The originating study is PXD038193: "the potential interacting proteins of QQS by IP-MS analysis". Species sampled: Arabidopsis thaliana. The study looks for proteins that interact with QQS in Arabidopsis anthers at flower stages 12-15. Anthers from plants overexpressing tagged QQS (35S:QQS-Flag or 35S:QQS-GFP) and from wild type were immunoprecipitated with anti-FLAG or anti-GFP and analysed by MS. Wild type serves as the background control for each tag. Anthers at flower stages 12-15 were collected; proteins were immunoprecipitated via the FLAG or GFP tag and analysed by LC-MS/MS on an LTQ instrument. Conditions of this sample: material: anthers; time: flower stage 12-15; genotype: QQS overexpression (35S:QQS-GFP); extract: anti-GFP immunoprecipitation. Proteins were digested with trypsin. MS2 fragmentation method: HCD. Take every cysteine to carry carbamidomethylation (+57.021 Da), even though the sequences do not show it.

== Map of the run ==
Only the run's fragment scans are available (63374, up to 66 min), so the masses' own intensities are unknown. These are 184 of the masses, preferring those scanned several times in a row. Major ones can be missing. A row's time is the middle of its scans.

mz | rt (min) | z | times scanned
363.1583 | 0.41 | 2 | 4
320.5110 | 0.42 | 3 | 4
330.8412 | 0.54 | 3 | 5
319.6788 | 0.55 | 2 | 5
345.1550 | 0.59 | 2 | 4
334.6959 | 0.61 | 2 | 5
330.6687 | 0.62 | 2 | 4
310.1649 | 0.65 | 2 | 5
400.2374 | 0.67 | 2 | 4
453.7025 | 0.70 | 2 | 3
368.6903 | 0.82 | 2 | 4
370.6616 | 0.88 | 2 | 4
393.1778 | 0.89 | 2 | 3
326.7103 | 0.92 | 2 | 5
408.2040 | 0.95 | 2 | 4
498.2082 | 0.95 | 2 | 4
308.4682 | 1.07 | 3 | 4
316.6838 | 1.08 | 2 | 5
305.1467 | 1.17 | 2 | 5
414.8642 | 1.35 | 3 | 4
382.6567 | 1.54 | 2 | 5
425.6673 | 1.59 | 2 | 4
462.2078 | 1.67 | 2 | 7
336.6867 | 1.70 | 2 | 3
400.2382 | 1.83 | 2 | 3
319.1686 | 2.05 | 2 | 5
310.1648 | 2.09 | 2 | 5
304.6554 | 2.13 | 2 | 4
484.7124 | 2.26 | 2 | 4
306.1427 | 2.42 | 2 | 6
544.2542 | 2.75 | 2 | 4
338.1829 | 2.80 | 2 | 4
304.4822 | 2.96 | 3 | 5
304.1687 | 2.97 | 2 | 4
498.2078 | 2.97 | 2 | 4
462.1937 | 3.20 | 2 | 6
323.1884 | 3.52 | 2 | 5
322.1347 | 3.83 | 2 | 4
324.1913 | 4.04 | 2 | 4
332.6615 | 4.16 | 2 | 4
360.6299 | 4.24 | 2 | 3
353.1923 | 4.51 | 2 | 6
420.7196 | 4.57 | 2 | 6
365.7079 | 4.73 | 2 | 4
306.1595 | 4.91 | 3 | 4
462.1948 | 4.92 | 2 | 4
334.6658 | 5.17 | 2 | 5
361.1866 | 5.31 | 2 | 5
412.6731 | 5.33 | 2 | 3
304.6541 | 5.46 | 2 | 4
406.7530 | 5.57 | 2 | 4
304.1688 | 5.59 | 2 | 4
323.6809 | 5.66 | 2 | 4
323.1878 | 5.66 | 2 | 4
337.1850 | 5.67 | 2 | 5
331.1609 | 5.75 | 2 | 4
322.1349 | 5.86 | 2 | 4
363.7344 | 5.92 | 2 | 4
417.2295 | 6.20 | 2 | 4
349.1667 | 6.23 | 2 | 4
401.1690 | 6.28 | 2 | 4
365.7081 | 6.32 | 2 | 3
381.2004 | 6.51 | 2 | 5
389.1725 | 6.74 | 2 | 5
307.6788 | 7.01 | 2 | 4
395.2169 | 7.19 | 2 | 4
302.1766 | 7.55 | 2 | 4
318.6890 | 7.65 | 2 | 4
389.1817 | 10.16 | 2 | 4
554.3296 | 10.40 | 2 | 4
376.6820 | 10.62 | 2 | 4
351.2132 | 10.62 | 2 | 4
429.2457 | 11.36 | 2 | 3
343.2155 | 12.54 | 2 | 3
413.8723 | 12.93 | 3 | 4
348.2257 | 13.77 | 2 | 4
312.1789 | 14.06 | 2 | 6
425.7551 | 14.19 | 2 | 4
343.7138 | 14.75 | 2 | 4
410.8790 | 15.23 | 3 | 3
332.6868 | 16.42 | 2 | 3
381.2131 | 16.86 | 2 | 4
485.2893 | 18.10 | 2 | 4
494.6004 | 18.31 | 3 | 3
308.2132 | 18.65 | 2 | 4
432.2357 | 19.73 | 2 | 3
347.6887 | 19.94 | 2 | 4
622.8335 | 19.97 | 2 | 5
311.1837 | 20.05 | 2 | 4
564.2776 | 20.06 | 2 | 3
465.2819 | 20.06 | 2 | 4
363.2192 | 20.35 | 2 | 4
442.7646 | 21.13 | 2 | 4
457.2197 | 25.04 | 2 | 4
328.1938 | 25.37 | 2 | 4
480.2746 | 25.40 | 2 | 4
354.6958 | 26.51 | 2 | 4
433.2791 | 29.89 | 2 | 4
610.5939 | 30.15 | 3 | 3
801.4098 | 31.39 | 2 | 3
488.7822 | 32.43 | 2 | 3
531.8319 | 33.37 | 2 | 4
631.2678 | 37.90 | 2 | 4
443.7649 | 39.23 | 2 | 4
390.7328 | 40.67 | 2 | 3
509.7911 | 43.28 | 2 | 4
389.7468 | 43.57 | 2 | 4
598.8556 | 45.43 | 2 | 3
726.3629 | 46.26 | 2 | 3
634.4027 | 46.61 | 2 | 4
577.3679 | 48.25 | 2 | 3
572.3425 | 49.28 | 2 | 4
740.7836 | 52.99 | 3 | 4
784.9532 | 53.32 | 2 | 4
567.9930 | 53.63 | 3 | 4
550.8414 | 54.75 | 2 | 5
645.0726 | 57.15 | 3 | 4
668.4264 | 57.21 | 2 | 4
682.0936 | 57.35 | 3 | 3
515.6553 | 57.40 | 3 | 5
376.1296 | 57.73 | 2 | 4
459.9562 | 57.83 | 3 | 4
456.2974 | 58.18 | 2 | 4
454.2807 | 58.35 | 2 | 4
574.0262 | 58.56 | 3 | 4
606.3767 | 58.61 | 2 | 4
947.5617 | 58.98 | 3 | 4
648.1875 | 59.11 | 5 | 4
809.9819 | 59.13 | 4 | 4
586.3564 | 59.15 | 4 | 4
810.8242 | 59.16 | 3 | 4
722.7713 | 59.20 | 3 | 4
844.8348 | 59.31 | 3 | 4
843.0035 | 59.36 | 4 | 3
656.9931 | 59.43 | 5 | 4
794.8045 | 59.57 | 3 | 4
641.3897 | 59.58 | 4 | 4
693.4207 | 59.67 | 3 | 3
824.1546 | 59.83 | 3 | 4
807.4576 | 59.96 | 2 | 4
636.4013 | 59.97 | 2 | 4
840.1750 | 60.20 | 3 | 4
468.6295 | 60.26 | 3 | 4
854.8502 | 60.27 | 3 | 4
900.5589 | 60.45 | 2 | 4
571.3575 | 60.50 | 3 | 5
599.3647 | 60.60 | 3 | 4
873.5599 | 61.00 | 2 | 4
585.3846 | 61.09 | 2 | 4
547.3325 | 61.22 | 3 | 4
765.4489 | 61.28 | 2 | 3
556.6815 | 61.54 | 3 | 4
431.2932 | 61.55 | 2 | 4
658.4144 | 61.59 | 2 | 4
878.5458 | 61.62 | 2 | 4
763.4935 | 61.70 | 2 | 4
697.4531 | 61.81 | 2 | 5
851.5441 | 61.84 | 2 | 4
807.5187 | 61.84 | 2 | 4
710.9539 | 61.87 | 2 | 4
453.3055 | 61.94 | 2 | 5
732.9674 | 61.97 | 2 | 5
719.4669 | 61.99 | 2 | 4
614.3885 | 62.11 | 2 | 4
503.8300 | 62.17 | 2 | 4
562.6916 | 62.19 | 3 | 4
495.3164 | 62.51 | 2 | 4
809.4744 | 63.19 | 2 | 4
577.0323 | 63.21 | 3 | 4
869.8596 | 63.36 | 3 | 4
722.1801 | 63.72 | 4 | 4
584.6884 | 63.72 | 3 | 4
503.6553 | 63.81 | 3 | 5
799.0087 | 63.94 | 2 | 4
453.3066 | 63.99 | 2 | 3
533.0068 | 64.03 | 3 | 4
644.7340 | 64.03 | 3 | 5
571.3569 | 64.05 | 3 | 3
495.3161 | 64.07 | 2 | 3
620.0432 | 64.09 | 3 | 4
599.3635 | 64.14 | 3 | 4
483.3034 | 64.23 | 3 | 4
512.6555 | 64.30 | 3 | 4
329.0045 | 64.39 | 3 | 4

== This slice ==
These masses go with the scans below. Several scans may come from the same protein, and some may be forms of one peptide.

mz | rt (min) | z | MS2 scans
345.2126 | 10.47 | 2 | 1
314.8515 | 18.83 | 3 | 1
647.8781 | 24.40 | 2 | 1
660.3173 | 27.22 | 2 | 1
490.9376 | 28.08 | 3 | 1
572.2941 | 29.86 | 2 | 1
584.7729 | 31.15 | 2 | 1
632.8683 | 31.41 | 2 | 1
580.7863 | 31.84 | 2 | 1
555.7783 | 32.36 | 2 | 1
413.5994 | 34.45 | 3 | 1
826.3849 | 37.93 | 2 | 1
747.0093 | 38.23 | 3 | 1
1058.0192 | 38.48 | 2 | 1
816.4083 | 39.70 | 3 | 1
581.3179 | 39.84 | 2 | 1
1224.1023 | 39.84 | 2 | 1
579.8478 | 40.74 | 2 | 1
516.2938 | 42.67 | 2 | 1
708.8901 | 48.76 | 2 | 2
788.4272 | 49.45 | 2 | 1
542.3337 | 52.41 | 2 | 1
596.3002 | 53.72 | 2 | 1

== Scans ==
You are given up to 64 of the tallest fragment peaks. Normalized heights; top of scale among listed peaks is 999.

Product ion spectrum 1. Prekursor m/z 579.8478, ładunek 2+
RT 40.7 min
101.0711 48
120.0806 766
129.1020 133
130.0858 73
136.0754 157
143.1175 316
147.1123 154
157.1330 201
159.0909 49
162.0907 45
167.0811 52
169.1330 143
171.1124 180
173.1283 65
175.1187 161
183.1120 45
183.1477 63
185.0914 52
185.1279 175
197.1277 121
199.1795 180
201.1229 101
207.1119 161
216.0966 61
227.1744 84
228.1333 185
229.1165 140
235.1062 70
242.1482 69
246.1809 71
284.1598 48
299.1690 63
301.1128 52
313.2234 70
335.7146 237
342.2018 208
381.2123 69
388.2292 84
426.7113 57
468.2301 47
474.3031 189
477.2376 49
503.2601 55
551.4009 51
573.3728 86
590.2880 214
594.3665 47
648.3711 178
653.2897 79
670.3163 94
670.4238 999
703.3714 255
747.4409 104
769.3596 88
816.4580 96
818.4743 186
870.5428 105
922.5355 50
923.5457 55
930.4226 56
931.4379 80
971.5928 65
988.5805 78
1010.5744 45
Peptide candidates:
  GIGLAVGPIYAK [confident, 99%]
Identified fragments:
- 129.10: y1-H2O+
- 130.09: y1-NH3+
- 136.08: immonium Y
- 143.12: a2+
- 147.11: y1+
- 171.11: b2+
- 201.12: y2-NH3+
- 228.13: b3+
- 242.15: int GLA
- 381.21: y3+
- 648.37: y6+
- 747.44: y7+
- 818.47: y8+
- 988.58: y10+

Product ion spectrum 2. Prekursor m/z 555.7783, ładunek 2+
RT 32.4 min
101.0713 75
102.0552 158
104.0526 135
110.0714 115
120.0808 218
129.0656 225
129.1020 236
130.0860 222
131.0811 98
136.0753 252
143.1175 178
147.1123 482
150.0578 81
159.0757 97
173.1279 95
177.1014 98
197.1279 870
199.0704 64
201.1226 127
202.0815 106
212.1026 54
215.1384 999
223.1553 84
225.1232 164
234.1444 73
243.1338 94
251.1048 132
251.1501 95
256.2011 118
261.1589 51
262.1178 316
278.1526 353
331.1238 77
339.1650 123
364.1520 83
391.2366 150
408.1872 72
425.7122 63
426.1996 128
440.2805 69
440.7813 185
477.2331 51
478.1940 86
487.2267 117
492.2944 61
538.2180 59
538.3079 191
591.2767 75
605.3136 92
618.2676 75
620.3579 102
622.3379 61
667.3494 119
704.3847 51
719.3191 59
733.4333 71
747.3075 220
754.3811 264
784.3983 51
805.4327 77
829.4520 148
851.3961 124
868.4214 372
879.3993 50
Peptide candidates:
  EINSEFLMK [confident, 99%]
Identified fragments:
- 102.06: a1+
- 104.05: immonium M
- 120.08: immonium F
- 129.10: y1-H2O+
- 130.09: y1-NH3+
- 147.11: y1+
- 202.08: int NS
- 215.14: a2+
- 225.12: b2-H2O+
- 243.13: b2+
- 261.16: int FL
- 278.15: y2+
- 331.12: int NSE
- 339.17: b3-H2O+
- 364.15: int SEF
- 391.24: y3+
- 425.71: y7-H2O++
- 426.20: b4-H2O+
- 477.23: int SEFL
- 478.19: int NSEF
- 538.31: y4+
- 667.35: y5+
- 754.38: y6+
- 851.40: y7-NH3+
- 868.42: y7+

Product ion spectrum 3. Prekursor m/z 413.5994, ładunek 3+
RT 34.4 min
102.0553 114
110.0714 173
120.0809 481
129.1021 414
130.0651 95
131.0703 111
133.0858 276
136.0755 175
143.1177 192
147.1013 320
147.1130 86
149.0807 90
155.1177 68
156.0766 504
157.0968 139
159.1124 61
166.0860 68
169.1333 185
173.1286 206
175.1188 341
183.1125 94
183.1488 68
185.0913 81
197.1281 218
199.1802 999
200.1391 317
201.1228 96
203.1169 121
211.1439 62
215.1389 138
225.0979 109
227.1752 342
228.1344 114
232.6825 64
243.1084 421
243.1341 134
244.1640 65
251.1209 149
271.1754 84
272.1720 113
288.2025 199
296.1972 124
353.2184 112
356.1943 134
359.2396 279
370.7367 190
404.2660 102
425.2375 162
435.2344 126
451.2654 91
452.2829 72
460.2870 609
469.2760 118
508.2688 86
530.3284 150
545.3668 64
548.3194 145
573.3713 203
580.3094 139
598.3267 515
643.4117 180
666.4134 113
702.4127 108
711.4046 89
Peptide candidates:
  IKPVVEITAIR [confident, 99%]
Identified fragments:
- 102.06: immonium E
- 175.12: y1+
- 211.14: b4-NH3++
- 271.18: y2-NH3+
- 288.20: y2+
- 359.24: y3+
- 460.29: y4+
- 573.37: y5+
- 666.41: b6+
- 702.41: y6+

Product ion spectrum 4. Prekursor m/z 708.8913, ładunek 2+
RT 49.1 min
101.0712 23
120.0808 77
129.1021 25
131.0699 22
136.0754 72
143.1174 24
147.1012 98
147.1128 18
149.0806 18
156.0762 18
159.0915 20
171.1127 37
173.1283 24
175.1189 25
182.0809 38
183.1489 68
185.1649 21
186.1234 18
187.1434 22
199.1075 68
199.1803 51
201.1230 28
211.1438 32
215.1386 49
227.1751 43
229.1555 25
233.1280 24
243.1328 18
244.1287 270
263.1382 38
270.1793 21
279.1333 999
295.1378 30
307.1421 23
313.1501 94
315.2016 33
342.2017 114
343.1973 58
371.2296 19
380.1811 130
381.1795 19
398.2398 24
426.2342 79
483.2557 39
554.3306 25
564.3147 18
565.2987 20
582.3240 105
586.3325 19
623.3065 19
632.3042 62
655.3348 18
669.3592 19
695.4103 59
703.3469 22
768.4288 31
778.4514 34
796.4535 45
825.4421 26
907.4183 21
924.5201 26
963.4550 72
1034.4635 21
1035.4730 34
Peptide candidates:
  SGVVPSQIGVITPY [confident, 99%]
Identified fragments:
- 101.07: immonium Q
- 136.08: immonium Y
- 143.12: int IG-CO
- 171.11: int IG
- 182.08: y1+
- 187.14: int IT-CO
- 199.11: int TP
- 215.14: int IT
- 244.13: b3+
- 270.18: int IGV
- 279.13: y2+
- 295.14: int PSQ-H2O
- 313.15: int PSQ
- 315.20: a4+
- 343.20: b4+
- 371.23: int GVIT
- 380.18: y3+
- 398.24: int QIGV
- 426.23: int PSQI
- 483.26: int PSQIG
- 582.32: int PSQIGV
- 655.33: b7+
- 768.43: b8+
- 825.44: b9+
- 924.52: b10+

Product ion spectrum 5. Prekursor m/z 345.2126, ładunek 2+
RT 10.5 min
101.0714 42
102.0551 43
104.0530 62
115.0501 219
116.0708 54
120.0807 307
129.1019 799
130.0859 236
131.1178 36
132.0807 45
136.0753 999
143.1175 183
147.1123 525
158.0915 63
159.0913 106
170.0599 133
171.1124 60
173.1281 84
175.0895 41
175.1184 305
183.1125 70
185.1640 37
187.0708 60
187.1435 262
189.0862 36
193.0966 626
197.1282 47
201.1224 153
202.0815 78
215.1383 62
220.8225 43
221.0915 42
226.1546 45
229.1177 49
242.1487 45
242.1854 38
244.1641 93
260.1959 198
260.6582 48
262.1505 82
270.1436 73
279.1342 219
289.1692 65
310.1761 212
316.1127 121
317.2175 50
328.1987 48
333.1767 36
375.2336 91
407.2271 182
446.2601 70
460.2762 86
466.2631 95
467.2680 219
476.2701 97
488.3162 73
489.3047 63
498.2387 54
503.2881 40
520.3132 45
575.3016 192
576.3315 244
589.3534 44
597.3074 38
Peptide candidates:
  ISATGLK [probable, 95%]
Identified fragments:
- 129.10: y1-H2O+
- 130.09: y1-NH3+
- 147.11: y1+
- 173.13: a2+
- 183.11: b2-H2O+
- 201.12: b2+
- 242.19: y2-H2O+
- 244.16: a3+
- 260.20: y2+
- 317.22: y3+
- 489.30: y5+
- 576.33: y6+

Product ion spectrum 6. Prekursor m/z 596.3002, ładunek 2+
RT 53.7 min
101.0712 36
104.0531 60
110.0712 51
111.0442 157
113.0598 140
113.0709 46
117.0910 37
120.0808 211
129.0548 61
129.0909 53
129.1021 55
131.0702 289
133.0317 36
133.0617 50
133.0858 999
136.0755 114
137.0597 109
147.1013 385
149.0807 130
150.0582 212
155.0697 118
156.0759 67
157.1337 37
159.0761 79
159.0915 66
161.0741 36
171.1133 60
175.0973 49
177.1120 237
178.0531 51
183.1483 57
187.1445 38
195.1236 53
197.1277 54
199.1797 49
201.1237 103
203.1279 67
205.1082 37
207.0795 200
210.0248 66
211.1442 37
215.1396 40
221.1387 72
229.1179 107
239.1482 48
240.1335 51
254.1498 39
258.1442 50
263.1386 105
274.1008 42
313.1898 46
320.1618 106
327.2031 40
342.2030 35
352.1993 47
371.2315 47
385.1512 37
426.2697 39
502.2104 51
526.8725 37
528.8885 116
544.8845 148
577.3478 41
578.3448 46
Peptide candidates:
  ASDLDIASVLGM [likely, 75%]
Identified fragments:
- 104.05: immonium M
- 150.06: y1+
- 159.08: b2+
- 207.08: y2+
- 274.10: b3+
- 320.16: y3+
- 502.21: b5+

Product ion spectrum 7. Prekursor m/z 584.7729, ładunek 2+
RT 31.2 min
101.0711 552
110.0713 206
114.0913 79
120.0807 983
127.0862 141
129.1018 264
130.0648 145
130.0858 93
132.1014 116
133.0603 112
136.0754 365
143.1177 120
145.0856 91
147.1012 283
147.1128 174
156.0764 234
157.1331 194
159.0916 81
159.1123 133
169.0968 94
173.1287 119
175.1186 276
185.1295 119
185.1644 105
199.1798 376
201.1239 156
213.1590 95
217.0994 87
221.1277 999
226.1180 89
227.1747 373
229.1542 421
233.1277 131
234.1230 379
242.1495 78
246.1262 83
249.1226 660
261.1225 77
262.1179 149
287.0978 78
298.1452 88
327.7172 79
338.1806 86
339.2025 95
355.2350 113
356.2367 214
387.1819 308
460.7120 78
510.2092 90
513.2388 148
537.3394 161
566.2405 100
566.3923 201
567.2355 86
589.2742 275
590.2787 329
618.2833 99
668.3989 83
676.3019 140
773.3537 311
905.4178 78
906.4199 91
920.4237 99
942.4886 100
Peptide candidates:
  TFFPYSQAAH [confident, 99%]
Identified fragments:
- 101.07: immonium Q
- 110.07: immonium H
- 120.08: immonium F
- 136.08: immonium Y
- 156.08: y1+
- 221.13: a2+
- 249.12: b2+
- 298.15: y3+
- 387.18: y7++
- 460.71: y8++
- 513.24: y5+
- 618.28: int PYSQAA
- 676.30: y6+
- 773.35: y7+
- 920.42: y8+

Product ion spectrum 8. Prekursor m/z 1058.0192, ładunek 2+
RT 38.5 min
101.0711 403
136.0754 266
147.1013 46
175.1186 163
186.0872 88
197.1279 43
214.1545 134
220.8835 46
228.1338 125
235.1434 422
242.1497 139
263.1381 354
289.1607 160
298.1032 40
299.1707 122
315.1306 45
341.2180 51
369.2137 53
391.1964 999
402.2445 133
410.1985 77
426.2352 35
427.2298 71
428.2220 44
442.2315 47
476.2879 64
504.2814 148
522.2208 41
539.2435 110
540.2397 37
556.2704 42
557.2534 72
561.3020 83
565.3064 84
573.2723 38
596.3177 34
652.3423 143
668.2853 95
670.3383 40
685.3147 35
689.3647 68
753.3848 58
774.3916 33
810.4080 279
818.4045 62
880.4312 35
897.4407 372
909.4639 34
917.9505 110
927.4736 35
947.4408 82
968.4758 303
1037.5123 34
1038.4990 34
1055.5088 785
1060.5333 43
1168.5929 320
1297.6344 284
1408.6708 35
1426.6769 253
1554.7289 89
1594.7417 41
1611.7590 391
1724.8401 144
Peptide candidates:
  YVQLGQEEISASGTSYLNR [confident, 99%]
Identified fragments:
- 101.07: immonium Q
- 136.08: immonium Y
- 175.12: y1+
- 186.09: int GQ
- 214.15: int QL-CO
- 228.13: int VQ
- 235.14: a2+
- 242.15: int QL
- 263.14: b2+
- 289.16: y2+
- 299.17: int QLG
- 315.13: int GQE
- 341.22: int VQL
- 391.20: b3+
- 402.24: y3+
- 427.23: int QLGQ
- 476.29: a4+
- 504.28: b4+
- 561.30: b5+
- 565.31: y4+
- 652.34: y5+
- 689.36: b6+
- 753.38: y6+
- 810.41: y7+
- 818.40: b7+
- 897.44: y8+
- 917.95: y17-H2O++
- 947.44: b8+
- 968.48: y9+
- 1055.51: y10+
- 1060.53: b9+
- 1168.59: y11+
- 1297.63: y12+
- 1408.67: y13-H2O+
- 1426.68: y13+
- 1554.73: y14+
- 1594.74: y15-NH3+
- 1611.76: y15+
- 1724.84: y16+

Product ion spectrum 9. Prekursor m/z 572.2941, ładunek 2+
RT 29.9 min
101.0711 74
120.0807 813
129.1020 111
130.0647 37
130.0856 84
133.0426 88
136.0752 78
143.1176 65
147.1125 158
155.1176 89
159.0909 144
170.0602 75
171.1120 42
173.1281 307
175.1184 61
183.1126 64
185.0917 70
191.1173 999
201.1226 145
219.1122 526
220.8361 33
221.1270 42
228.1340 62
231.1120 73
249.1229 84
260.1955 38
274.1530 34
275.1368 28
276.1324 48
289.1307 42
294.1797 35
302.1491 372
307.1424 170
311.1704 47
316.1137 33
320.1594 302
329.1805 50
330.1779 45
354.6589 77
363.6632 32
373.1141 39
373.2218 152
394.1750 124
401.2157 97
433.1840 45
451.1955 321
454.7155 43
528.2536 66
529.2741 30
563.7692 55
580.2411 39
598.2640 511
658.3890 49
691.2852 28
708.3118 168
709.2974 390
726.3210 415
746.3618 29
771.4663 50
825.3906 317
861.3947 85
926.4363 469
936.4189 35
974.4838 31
Peptide candidates:
  DPCLNVNALK [probable, 90%]
Identified fragments:
- 129.10: y1-H2O+
- 130.09: y1-NH3+
- 133.04: immonium C(cam)
- 147.11: y1+
- 185.09: a2+
- 260.20: y2+
- 373.11: b3+
- 563.77: precursor-NH3++
- 658.39: y6+
- 771.47: y7+

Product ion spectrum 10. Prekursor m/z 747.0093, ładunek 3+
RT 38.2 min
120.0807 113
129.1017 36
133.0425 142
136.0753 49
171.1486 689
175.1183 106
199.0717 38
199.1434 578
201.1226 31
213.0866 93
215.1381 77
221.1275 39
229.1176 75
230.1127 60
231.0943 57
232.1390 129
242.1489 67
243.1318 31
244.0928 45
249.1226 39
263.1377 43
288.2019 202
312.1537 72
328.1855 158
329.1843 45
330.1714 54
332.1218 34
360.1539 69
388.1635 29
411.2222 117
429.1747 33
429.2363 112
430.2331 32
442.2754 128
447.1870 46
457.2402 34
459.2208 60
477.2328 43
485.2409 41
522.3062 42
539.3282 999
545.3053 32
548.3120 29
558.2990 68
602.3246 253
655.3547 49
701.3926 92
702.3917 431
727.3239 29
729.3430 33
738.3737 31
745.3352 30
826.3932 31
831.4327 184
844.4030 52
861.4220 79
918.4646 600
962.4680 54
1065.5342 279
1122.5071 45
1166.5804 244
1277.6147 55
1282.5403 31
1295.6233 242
Peptide candidates:
  EITQSADVICCTCVGAADLR [probable, 90%]
Identified fragments:
- 133.04: immonium C(cam)
- 175.12: y1+
- 215.14: a2+
- 243.13: b2+
- 288.20: y2+
- 457.24: y4-NH3+
- 545.31: y5+
- 602.32: y6+
- 701.39: y7+
- 727.32: b7-H2O+
- 745.34: b7+
- 826.39: b8-H2O+
- 844.40: b8+
- 861.42: y8+
- 962.47: y9+
- 1122.51: y10+
- 1282.54: y11+

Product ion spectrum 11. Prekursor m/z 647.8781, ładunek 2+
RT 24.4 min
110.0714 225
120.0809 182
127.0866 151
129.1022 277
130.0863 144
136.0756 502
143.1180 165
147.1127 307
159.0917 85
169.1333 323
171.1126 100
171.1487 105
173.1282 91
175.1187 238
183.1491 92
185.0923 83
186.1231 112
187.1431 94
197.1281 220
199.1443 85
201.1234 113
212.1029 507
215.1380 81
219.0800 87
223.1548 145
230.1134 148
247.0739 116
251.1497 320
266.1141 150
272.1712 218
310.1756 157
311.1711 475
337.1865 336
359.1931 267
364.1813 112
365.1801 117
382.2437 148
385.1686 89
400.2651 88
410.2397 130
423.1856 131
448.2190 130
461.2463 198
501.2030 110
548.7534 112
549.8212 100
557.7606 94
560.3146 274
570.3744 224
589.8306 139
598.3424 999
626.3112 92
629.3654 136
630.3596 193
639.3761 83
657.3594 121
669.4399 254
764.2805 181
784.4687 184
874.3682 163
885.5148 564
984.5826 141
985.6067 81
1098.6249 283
Peptide candidates:
  VPNVTDVGLKPR [confident, 99%]
Identified fragments:
- 169.13: a2+
- 175.12: y1+
- 197.13: b2+
- 272.17: y2+
- 311.17: b3+
- 382.24: a4+
- 400.27: y3+
- 410.24: b4+
- 549.82: y10++
- 570.37: y5+
- 589.83: y11-NH3++
- 598.34: y11++
- 626.31: b6+
- 669.44: y6+
- 784.47: y7+
- 885.51: y8+
- 984.58: y9+
- 1098.62: y10+

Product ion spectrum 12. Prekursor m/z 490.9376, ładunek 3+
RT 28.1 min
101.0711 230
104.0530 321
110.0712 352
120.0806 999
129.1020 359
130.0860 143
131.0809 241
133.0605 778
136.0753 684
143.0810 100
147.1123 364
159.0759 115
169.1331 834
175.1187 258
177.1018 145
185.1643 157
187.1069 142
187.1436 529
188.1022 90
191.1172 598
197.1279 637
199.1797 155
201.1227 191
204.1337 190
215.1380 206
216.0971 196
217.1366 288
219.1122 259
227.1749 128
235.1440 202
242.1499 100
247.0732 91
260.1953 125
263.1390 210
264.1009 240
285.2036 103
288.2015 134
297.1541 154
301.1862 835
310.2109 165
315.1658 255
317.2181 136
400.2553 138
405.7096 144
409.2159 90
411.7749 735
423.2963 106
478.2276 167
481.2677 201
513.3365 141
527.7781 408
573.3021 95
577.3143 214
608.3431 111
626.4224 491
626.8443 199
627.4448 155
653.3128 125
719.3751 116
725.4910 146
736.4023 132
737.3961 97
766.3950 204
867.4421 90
Peptide candidates:
  AFVVHELKDDLGK [confident, 99%]
Identified fragments:
- 110.07: immonium H
- 120.08: immonium F
- 129.10: y1-H2O+
- 130.09: y1-NH3+
- 147.11: y1+
- 187.11: y2-NH3+
- 191.12: a2+
- 204.13: y2+
- 219.11: b2+
- 317.22: y3+
- 527.78: y9++
- 577.31: y10++
- 626.84: y11++

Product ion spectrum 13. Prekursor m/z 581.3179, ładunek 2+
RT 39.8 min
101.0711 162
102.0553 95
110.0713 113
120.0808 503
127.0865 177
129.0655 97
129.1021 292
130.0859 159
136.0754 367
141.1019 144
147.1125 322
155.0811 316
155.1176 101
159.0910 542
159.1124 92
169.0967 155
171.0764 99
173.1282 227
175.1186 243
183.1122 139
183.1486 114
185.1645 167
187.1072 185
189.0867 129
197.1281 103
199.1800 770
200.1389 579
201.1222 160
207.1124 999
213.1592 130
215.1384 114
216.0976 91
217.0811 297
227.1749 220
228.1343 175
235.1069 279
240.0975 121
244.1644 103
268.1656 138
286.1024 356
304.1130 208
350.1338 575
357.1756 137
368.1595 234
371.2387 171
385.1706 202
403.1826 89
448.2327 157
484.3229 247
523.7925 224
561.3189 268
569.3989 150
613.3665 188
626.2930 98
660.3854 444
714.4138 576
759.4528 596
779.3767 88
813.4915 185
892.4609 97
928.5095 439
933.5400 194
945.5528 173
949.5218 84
Peptide candidates:
  TDSVVVLLCR [confident, 99%]
Identified fragments:
- 175.12: y1+
- 189.09: a2+
- 217.08: b2+
- 286.10: b3-H2O+
- 304.11: b3+
- 385.17: b4-H2O+
- 403.18: b4+
- 448.23: y3+
- 561.32: y4+
- 660.39: y5+
- 759.45: y6+
- 945.55: y8+
Probable second peptide in the scan: SFDVTELPVR/2 at m/z 581.81, with b2+ 235.11, b3+ 350.13, y3+ 371.24, y4+ 484.32, y5+ 613.37, y6+ 714.41, y8+ 928.51

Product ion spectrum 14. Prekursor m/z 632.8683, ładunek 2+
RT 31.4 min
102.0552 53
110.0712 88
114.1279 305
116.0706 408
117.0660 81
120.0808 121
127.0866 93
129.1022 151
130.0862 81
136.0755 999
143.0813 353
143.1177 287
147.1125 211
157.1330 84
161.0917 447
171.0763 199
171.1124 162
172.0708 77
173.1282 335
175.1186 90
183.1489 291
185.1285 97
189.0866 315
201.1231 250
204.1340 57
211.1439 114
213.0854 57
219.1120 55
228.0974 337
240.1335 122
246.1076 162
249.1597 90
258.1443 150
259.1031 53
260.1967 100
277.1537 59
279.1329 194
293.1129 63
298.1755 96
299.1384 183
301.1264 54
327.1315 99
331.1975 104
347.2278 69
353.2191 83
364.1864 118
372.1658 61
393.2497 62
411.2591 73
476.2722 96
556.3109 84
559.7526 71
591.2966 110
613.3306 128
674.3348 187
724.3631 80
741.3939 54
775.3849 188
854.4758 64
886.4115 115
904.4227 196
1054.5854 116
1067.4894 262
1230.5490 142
Peptide candidates:
  PISLIQGPPGTGK [probable, 90%]
Identified fragments:
- 129.10: y1-H2O+
- 130.09: y1-NH3+
- 147.11: y1+
- 183.15: a2+
- 204.13: y2+
- 211.14: b2+
- 298.18: b3+
- 393.25: b4-H2O+
- 411.26: b4+
- 556.31: y6+
- 613.33: y7+
- 724.36: y8-NH3+
- 741.39: y8+
- 854.48: y9+
- 1054.59: y11+

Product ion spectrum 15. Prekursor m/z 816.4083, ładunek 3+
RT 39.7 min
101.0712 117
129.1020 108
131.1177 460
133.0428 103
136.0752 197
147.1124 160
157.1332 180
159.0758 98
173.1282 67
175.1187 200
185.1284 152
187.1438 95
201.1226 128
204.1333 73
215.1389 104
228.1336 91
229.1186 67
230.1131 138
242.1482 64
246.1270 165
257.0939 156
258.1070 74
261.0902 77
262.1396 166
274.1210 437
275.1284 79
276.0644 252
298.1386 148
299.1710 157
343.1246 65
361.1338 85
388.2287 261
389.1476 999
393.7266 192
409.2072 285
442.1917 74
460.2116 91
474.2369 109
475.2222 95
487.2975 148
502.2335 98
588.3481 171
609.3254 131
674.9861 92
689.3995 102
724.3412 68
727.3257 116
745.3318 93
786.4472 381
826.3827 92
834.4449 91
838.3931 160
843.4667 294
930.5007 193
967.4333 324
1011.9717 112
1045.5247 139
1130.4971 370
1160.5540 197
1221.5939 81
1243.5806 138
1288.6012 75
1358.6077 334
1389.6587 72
Peptide candidates:
  GTSDVEGVVTLTQDDSGPTTVNVR [probable, 90%]
Identified fragments:
- 101.07: immonium Q
- 159.08: b2+
- 175.12: y1+
- 343.12: b4-H2O+
- 361.13: b4+
- 388.23: y3+
- 393.73: y7++
- 442.19: b5-H2O+
- 487.30: y4+
- 588.35: y5+
- 689.40: y6+
- 727.33: b8-H2O+
- 745.33: b8+
- 786.45: y7+
- 843.47: y8+
- 930.50: y9+
- 1045.52: y10+
- 1160.55: y11+
- 1288.60: y12+
- 1389.66: y13+
Probable second peptide in the scan: LCDLYENDSIFDK/2 at m/z 816.37, with y1+ 147.11, y2+ 262.14, b2+ 274.12, b3+ 389.15, y3+ 409.21, b4+ 502.23, y5+ 609.33, y7+ 838.39, y8+ 967.43, y9+ 1130.50, y10+ 1243.58, y11+ 1358.61

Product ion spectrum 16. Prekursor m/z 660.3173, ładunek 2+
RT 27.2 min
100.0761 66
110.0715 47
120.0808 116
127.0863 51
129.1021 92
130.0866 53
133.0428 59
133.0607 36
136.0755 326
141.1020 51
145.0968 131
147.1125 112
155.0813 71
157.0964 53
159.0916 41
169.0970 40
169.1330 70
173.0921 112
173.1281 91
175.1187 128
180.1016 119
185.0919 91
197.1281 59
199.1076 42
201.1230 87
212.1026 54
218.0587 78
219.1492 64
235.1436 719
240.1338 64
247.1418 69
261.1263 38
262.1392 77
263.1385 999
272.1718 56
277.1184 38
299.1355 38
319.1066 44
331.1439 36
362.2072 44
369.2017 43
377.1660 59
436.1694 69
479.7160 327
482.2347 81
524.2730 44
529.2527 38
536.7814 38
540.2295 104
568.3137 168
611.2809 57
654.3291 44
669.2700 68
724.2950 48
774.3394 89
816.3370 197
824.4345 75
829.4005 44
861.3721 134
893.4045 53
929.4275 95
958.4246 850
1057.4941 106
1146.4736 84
Peptide candidates:
  VYVPSYESYGR [confident, 99%]
Identified fragments:
- 136.08: immonium Y
- 157.10: int PS-CO
- 169.13: int VP-CO
- 175.12: y1+
- 185.09: int PS
- 197.13: int VP
- 235.14: a2+
- 263.14: b2+
- 362.21: b3+
- 479.72: y8++
- 482.23: y4+
- 529.25: y9++
- 611.28: y5+
- 774.34: y6+
- 861.37: y7+
- 958.42: y8+
- 1057.49: y9+

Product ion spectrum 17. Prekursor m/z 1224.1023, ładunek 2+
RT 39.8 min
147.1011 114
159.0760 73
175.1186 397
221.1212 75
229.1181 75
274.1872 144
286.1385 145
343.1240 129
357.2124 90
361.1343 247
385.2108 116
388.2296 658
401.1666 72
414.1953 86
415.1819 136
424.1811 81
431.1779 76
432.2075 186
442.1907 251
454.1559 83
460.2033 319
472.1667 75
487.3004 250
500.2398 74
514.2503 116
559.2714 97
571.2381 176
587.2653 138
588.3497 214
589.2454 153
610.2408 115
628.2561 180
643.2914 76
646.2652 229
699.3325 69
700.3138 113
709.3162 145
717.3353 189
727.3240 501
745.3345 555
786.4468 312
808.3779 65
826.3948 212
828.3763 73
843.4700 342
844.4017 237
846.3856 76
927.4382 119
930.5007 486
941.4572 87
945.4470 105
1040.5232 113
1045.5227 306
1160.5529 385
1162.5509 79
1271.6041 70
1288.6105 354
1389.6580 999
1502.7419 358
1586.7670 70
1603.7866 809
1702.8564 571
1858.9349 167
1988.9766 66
The same neutral mass as scan 15, at another charge and at about the same time. Recurring here: scan 15's y5+, y7+, y8+, y9+, y10+, y11+, y12+ and y13+.
Peptide candidates:
  GTSDVEGVVTLTQDDSGPTTVNVR [confident, 99%]
Identified fragments:
- 159.08: b2+
- 175.12: y1+
- 229.12: int VE
- 274.19: y2+
- 286.14: int VEG
- 343.12: b4-H2O+
- 357.21: int GVVT
- 361.13: b4+
- 385.21: int VEGV
- 388.23: y3+
- 401.17: int DVEG
- 431.18: int SDVE
- 432.21: a5+
- 442.19: b5-H2O+
- 460.20: b5+
- 487.30: y4+
- 571.24: b6-H2O+
- 588.35: y5+
- 589.25: b6+
- 628.26: b7-H2O+
- 646.27: b7+
- 717.34: a8+
- 727.32: b8-H2O+
- 745.33: b8+
- 786.45: y7+
- 826.39: b9-H2O+
- 843.47: y8+
- 844.40: b9+
- 927.44: b10-H2O+
- 930.50: y9+
- 945.45: b10+
- 1040.52: b11-H2O+
- 1045.52: y10+
- 1160.55: y11+
- 1288.61: y12+
- 1389.66: y13+
- 1502.74: y14+
- 1586.77: y15-NH3+
- 1603.79: y15+
- 1702.86: y16+
- 1858.93: y18+

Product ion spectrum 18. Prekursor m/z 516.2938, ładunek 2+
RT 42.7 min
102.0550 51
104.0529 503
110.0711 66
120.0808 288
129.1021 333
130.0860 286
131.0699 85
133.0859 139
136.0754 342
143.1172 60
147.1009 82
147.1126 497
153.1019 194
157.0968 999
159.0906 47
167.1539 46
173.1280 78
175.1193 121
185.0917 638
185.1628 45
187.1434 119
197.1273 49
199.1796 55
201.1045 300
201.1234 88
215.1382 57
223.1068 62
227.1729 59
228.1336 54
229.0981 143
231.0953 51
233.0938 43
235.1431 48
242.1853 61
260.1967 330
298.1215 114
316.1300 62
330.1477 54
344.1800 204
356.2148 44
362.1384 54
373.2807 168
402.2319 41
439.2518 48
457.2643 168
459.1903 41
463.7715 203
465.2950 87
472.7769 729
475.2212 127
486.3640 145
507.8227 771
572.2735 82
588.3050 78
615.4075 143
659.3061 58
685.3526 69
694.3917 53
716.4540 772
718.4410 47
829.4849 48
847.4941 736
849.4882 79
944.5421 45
Peptide candidates:
  SPMTELLLK [confident, 99%]
Identified fragments:
- 102.06: immonium E
- 104.05: immonium M
- 129.10: y1-H2O+
- 130.09: y1-NH3+
- 147.11: y1+
- 157.10: a2+
- 185.09: b2+
- 199.18: int LL-CO
- 201.10: int PM-CO
- 227.17: int LL
- 229.10: int PM
- 231.10: int TE
- 233.09: int MT
- 242.19: y2-H2O+
- 260.20: y2+
- 298.12: b3-H2O+
- 316.13: b3+
- 330.15: int PMT
- 344.18: int TEL
- 356.21: int ELL
- 362.14: int MTE
- 373.28: y3+
- 457.26: int TELL
- 459.19: int PMTE
- 463.77: y8-H2O++
- 472.78: y8++
- 475.22: int MTEL
- 486.36: y4+
- 572.27: int PMTEL
- 615.41: y5+
- 659.31: b6+
- 685.35: int PMTELL
- 716.45: y6+
- 829.48: y7-H2O+
- 847.49: y7+
- 944.54: y8+

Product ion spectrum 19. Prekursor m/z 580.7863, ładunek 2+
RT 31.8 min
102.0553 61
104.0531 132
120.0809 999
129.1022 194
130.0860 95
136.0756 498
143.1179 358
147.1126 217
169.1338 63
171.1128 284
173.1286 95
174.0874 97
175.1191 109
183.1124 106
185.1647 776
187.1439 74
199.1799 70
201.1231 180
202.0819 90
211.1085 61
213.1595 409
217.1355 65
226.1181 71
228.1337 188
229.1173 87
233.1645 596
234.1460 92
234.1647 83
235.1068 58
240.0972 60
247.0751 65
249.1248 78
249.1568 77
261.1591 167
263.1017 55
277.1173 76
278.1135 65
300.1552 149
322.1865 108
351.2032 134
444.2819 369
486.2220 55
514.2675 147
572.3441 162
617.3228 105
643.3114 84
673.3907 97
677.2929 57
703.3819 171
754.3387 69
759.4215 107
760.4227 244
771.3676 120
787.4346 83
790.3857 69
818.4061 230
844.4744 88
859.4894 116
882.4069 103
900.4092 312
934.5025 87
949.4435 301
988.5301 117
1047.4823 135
Peptide candidates:
  LFEQEYGFK [confident, 99%]
Identified fragments:
- 102.06: immonium E
- 120.08: immonium F
- 129.10: y1-H2O+
- 130.09: y1-NH3+
- 136.08: immonium Y
- 147.11: y1+
- 233.16: a2+
- 249.12: y4-NH3++
- 261.16: b2+
- 351.20: y3+
- 514.27: y4+
- 643.31: y5+
- 754.34: y6-NH3+
- 771.37: y6+
- 882.41: y7-H2O+
- 900.41: y7+
- 1047.48: y8+
Probable second peptide in the scan: VLMDMGAPISK/2 at m/z 581.30, with b2+ 213.16, y2+ 234.15, y4+ 444.28, y6+ 572.34, y7+ 703.38, y8+ 818.41, y9+ 949.44

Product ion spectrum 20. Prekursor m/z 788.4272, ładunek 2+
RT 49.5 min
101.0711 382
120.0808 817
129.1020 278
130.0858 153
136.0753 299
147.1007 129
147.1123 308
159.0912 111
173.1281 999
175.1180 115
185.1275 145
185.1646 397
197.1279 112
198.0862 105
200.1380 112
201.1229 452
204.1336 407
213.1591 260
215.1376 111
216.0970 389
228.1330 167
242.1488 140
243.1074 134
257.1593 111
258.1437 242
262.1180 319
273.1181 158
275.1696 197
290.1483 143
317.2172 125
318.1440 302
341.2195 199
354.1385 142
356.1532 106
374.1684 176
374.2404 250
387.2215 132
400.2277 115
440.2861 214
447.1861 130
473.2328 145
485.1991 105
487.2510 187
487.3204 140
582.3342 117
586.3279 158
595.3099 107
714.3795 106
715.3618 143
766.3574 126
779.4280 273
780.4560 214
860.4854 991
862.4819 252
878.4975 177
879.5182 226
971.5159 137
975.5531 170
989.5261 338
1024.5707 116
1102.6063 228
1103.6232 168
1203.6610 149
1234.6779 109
Peptide candidates:
  NTSAQVILDLM(+15.99)AVGK [probable, 90%]
Identified fragments:
- 101.07: immonium Q
- 129.10: y1-H2O+
- 130.09: y1-NH3+
- 147.11: y1+
- 198.09: b2-H2O+
- 204.13: y2+
- 216.10: b2+
- 356.15: b4-H2O+
- 374.17: b4+
- 374.24: y4+
- 485.20: b5-NH3+
- 714.38: b7+
- 779.43: precursor-H2O++
- 862.48: y8+
- 975.55: y9+
Probable second peptide in the scan: SLGNTLEPFELVQK/2 at m/z 787.92, with b2+ 201.12, b3+ 258.14, y2+ 275.17, b5+ 473.23, y4+ 487.32, b7+ 715.36, y7+ 860.49, y8+ 989.53, y10+ 1203.66

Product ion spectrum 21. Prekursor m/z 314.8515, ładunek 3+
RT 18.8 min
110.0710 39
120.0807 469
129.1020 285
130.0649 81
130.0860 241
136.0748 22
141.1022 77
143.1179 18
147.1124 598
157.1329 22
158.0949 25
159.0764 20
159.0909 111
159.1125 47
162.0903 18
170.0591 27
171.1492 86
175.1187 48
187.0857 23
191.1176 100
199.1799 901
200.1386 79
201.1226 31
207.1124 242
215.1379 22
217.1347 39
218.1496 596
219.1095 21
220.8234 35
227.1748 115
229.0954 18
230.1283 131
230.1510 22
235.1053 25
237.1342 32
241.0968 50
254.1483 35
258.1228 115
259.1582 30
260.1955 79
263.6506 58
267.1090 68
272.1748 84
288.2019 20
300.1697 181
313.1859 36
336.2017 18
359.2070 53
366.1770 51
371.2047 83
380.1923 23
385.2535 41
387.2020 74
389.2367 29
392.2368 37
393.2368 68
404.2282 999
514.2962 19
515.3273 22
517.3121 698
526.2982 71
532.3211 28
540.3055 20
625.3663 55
Relative to scan 12, this peptide measures about 528.26 Da lighter. The peaks in common include scan 12's b2+ and y1+. Moved by the same mass, divided by the ion's charge: scan 12's y9++ to 263.65 (y4++ here), y10++ to 313.19 (y5++ here).
Peptide candidates:
  AFVVHELK [confident, 99%]
Identified fragments:
- 110.07: immonium H
- 120.08: immonium F
- 129.10: y1-H2O+
- 130.09: y1-NH3+
- 147.11: y1+
- 191.12: a2+
- 219.11: b2+
- 260.20: y2+
- 263.65: y4++
- 300.17: b3-H2O+
- 313.19: y5++
- 336.20: int VVH
- 366.18: int VHE
- 380.19: int HEL
- 389.24: y3+
- 526.30: y4+
- 625.37: y5+

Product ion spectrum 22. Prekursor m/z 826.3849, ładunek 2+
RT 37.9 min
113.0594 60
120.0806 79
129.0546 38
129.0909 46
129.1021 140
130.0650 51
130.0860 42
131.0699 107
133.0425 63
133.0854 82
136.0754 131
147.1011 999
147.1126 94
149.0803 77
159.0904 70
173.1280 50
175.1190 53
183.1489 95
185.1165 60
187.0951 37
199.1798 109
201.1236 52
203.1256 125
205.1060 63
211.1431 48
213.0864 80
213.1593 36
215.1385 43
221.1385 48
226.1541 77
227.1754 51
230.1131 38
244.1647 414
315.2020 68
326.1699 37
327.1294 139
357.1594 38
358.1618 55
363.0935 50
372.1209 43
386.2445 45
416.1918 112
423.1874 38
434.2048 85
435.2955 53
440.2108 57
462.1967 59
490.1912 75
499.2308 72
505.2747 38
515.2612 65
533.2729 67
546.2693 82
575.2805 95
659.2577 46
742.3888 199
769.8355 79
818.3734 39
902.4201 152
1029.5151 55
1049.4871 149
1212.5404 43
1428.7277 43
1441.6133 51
Peptide candidates:
  LPDNYFCPVCAAPK [confident, 99%]
Identified fragments:
- 120.08: immonium F
- 129.10: y1-H2O+
- 130.09: y1-NH3+
- 133.04: immonium C(cam)
- 136.08: immonium Y
- 147.11: y1+
- 183.15: a2+
- 211.14: b2+
- 226.15: y2-H2O+
- 244.16: y2+
- 315.20: y3+
- 326.17: b3+
- 327.13: int PDN
- 357.16: int CPV
- 423.19: b4-NH3+
- 440.21: b4+
- 490.19: int PDNY
- 499.23: int PVCAA
- 546.27: y5+
- 742.39: y7+
- 769.84: y13++
- 902.42: y8+
- 1049.49: y9+
- 1212.54: y10+
- 1441.61: y12+

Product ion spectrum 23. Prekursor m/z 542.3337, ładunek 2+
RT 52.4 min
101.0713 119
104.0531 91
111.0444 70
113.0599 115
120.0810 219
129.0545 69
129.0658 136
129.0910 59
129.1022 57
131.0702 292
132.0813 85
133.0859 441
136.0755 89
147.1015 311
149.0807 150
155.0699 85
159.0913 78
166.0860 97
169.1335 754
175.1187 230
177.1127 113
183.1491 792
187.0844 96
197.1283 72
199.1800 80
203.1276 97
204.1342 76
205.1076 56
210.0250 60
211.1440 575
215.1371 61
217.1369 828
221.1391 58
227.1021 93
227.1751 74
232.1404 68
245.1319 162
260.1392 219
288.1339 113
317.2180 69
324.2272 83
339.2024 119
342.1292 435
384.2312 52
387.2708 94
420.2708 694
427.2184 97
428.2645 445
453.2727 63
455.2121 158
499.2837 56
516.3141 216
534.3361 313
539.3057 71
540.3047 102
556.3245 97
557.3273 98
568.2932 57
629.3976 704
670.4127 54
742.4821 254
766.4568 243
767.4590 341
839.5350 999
Peptide candidates:
  LMPLLEIVR [likely, 75%]
  IMPLLEIVR [unlikely, 25%]
Identified fragments (first sequence):
- 104.05: immonium M
- 175.12: y1+
- 217.14: a2+
- 245.13: b2+
- 324.23: int PLL
- 387.27: y3+
- 420.27: y7++
- 453.27: int PLLE
- 499.28: y4-NH3+
- 516.31: y4+
- 629.40: y5+
- 742.48: y6+
- 839.54: y7+

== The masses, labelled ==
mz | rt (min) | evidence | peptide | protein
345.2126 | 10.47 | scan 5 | ISATGLK | UPF1 (or a close relative)
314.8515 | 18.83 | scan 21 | AFVVHELK | CSD2
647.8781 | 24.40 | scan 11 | VPNVTDVGLKPR | AIM1
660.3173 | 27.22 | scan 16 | VYVPSYESYGR | OSCA3.1
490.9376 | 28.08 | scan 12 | AFVVHELKDDLGK | CSD2
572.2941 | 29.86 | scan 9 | DPCLNVNALK | UPF1
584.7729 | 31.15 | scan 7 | TFFPYSQAAH | AIM1
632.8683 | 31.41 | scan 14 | PISLIQGPPGTGK | UPF1
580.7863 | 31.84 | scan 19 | LFEQEYGFK | OXP1
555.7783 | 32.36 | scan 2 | EINSEFLMK | AIM1
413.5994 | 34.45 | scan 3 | IKPVVEITAIR | OSCA3.1
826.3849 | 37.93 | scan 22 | LPDNYFCPVCAAPK | hypothetical protein (A0A7G2FHA0)
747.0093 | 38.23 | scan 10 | EITQSADVICCTCVGAADLR | UPF1
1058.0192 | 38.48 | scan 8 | YVQLGQEEISASGTSYLNR | UPF1
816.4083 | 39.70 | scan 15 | GTSDVEGVVTLTQDDSGPTTVNVR | CSD2
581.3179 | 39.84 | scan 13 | TDSVVVLLCR | UPF1
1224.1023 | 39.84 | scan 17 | GTSDVEGVVTLTQDDSGPTTVNVR | CSD2
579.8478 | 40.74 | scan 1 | GIGLAVGPIYAK | AIM1
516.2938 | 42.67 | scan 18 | SPMTELLLK | AIM1
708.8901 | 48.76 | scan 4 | SGVVPSQIGVITPY | UPF1
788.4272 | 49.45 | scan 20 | NTSAQVILDLM(+15.99)AVGK | AIM1
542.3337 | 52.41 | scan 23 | LMPLLEIVR (I or L uncertain) | AIM1 (or a close relative)
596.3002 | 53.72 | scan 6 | ASDLDIASVLGM (uncertain) | AIM1, if the peptide is right

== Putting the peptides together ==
- Scans 1, 2, 7, 11, 18, 20 and 23: 7 peptides of Peroxisomal fatty acid beta-oxidation multifunctional protein AIM1 (AIM1, Q9ZPI6). These scans cover residues 296-307, 339-347, 453-461, 464-478, 498-507, 542-553 and 562-570 of its 721 residues. 1 of the peptides could also come from a close relative. Scan 6 may belong here too.
- Scans 3 and 16: 2 peptides of Hyperosmolality-gated Ca2+ permeable channel 3.1 (OSCA3.1, Q9C8G5). These scans cover residues 400-410 and 601-611 of its 724 residues.
- Scans 4, 5, 8, 9, 10, 13 and 14: 7 peptides of Regulator of nonsense transcripts 1 homolog (UPF1, Q9FJR0). These scans cover residues 220-239, 504-516, 552-558, 625-644, 769-787 and 803-816 of its 1254 residues. 1 of the peptides could also come from a close relative.
- Scans 12, 15, 17 and 21: 3 peptides of Superoxide dismutase [Cu-Zn] 2, chloroplastic (CSD2, O78310). These scans cover residues 73-96 and 178-190 of its 216 residues.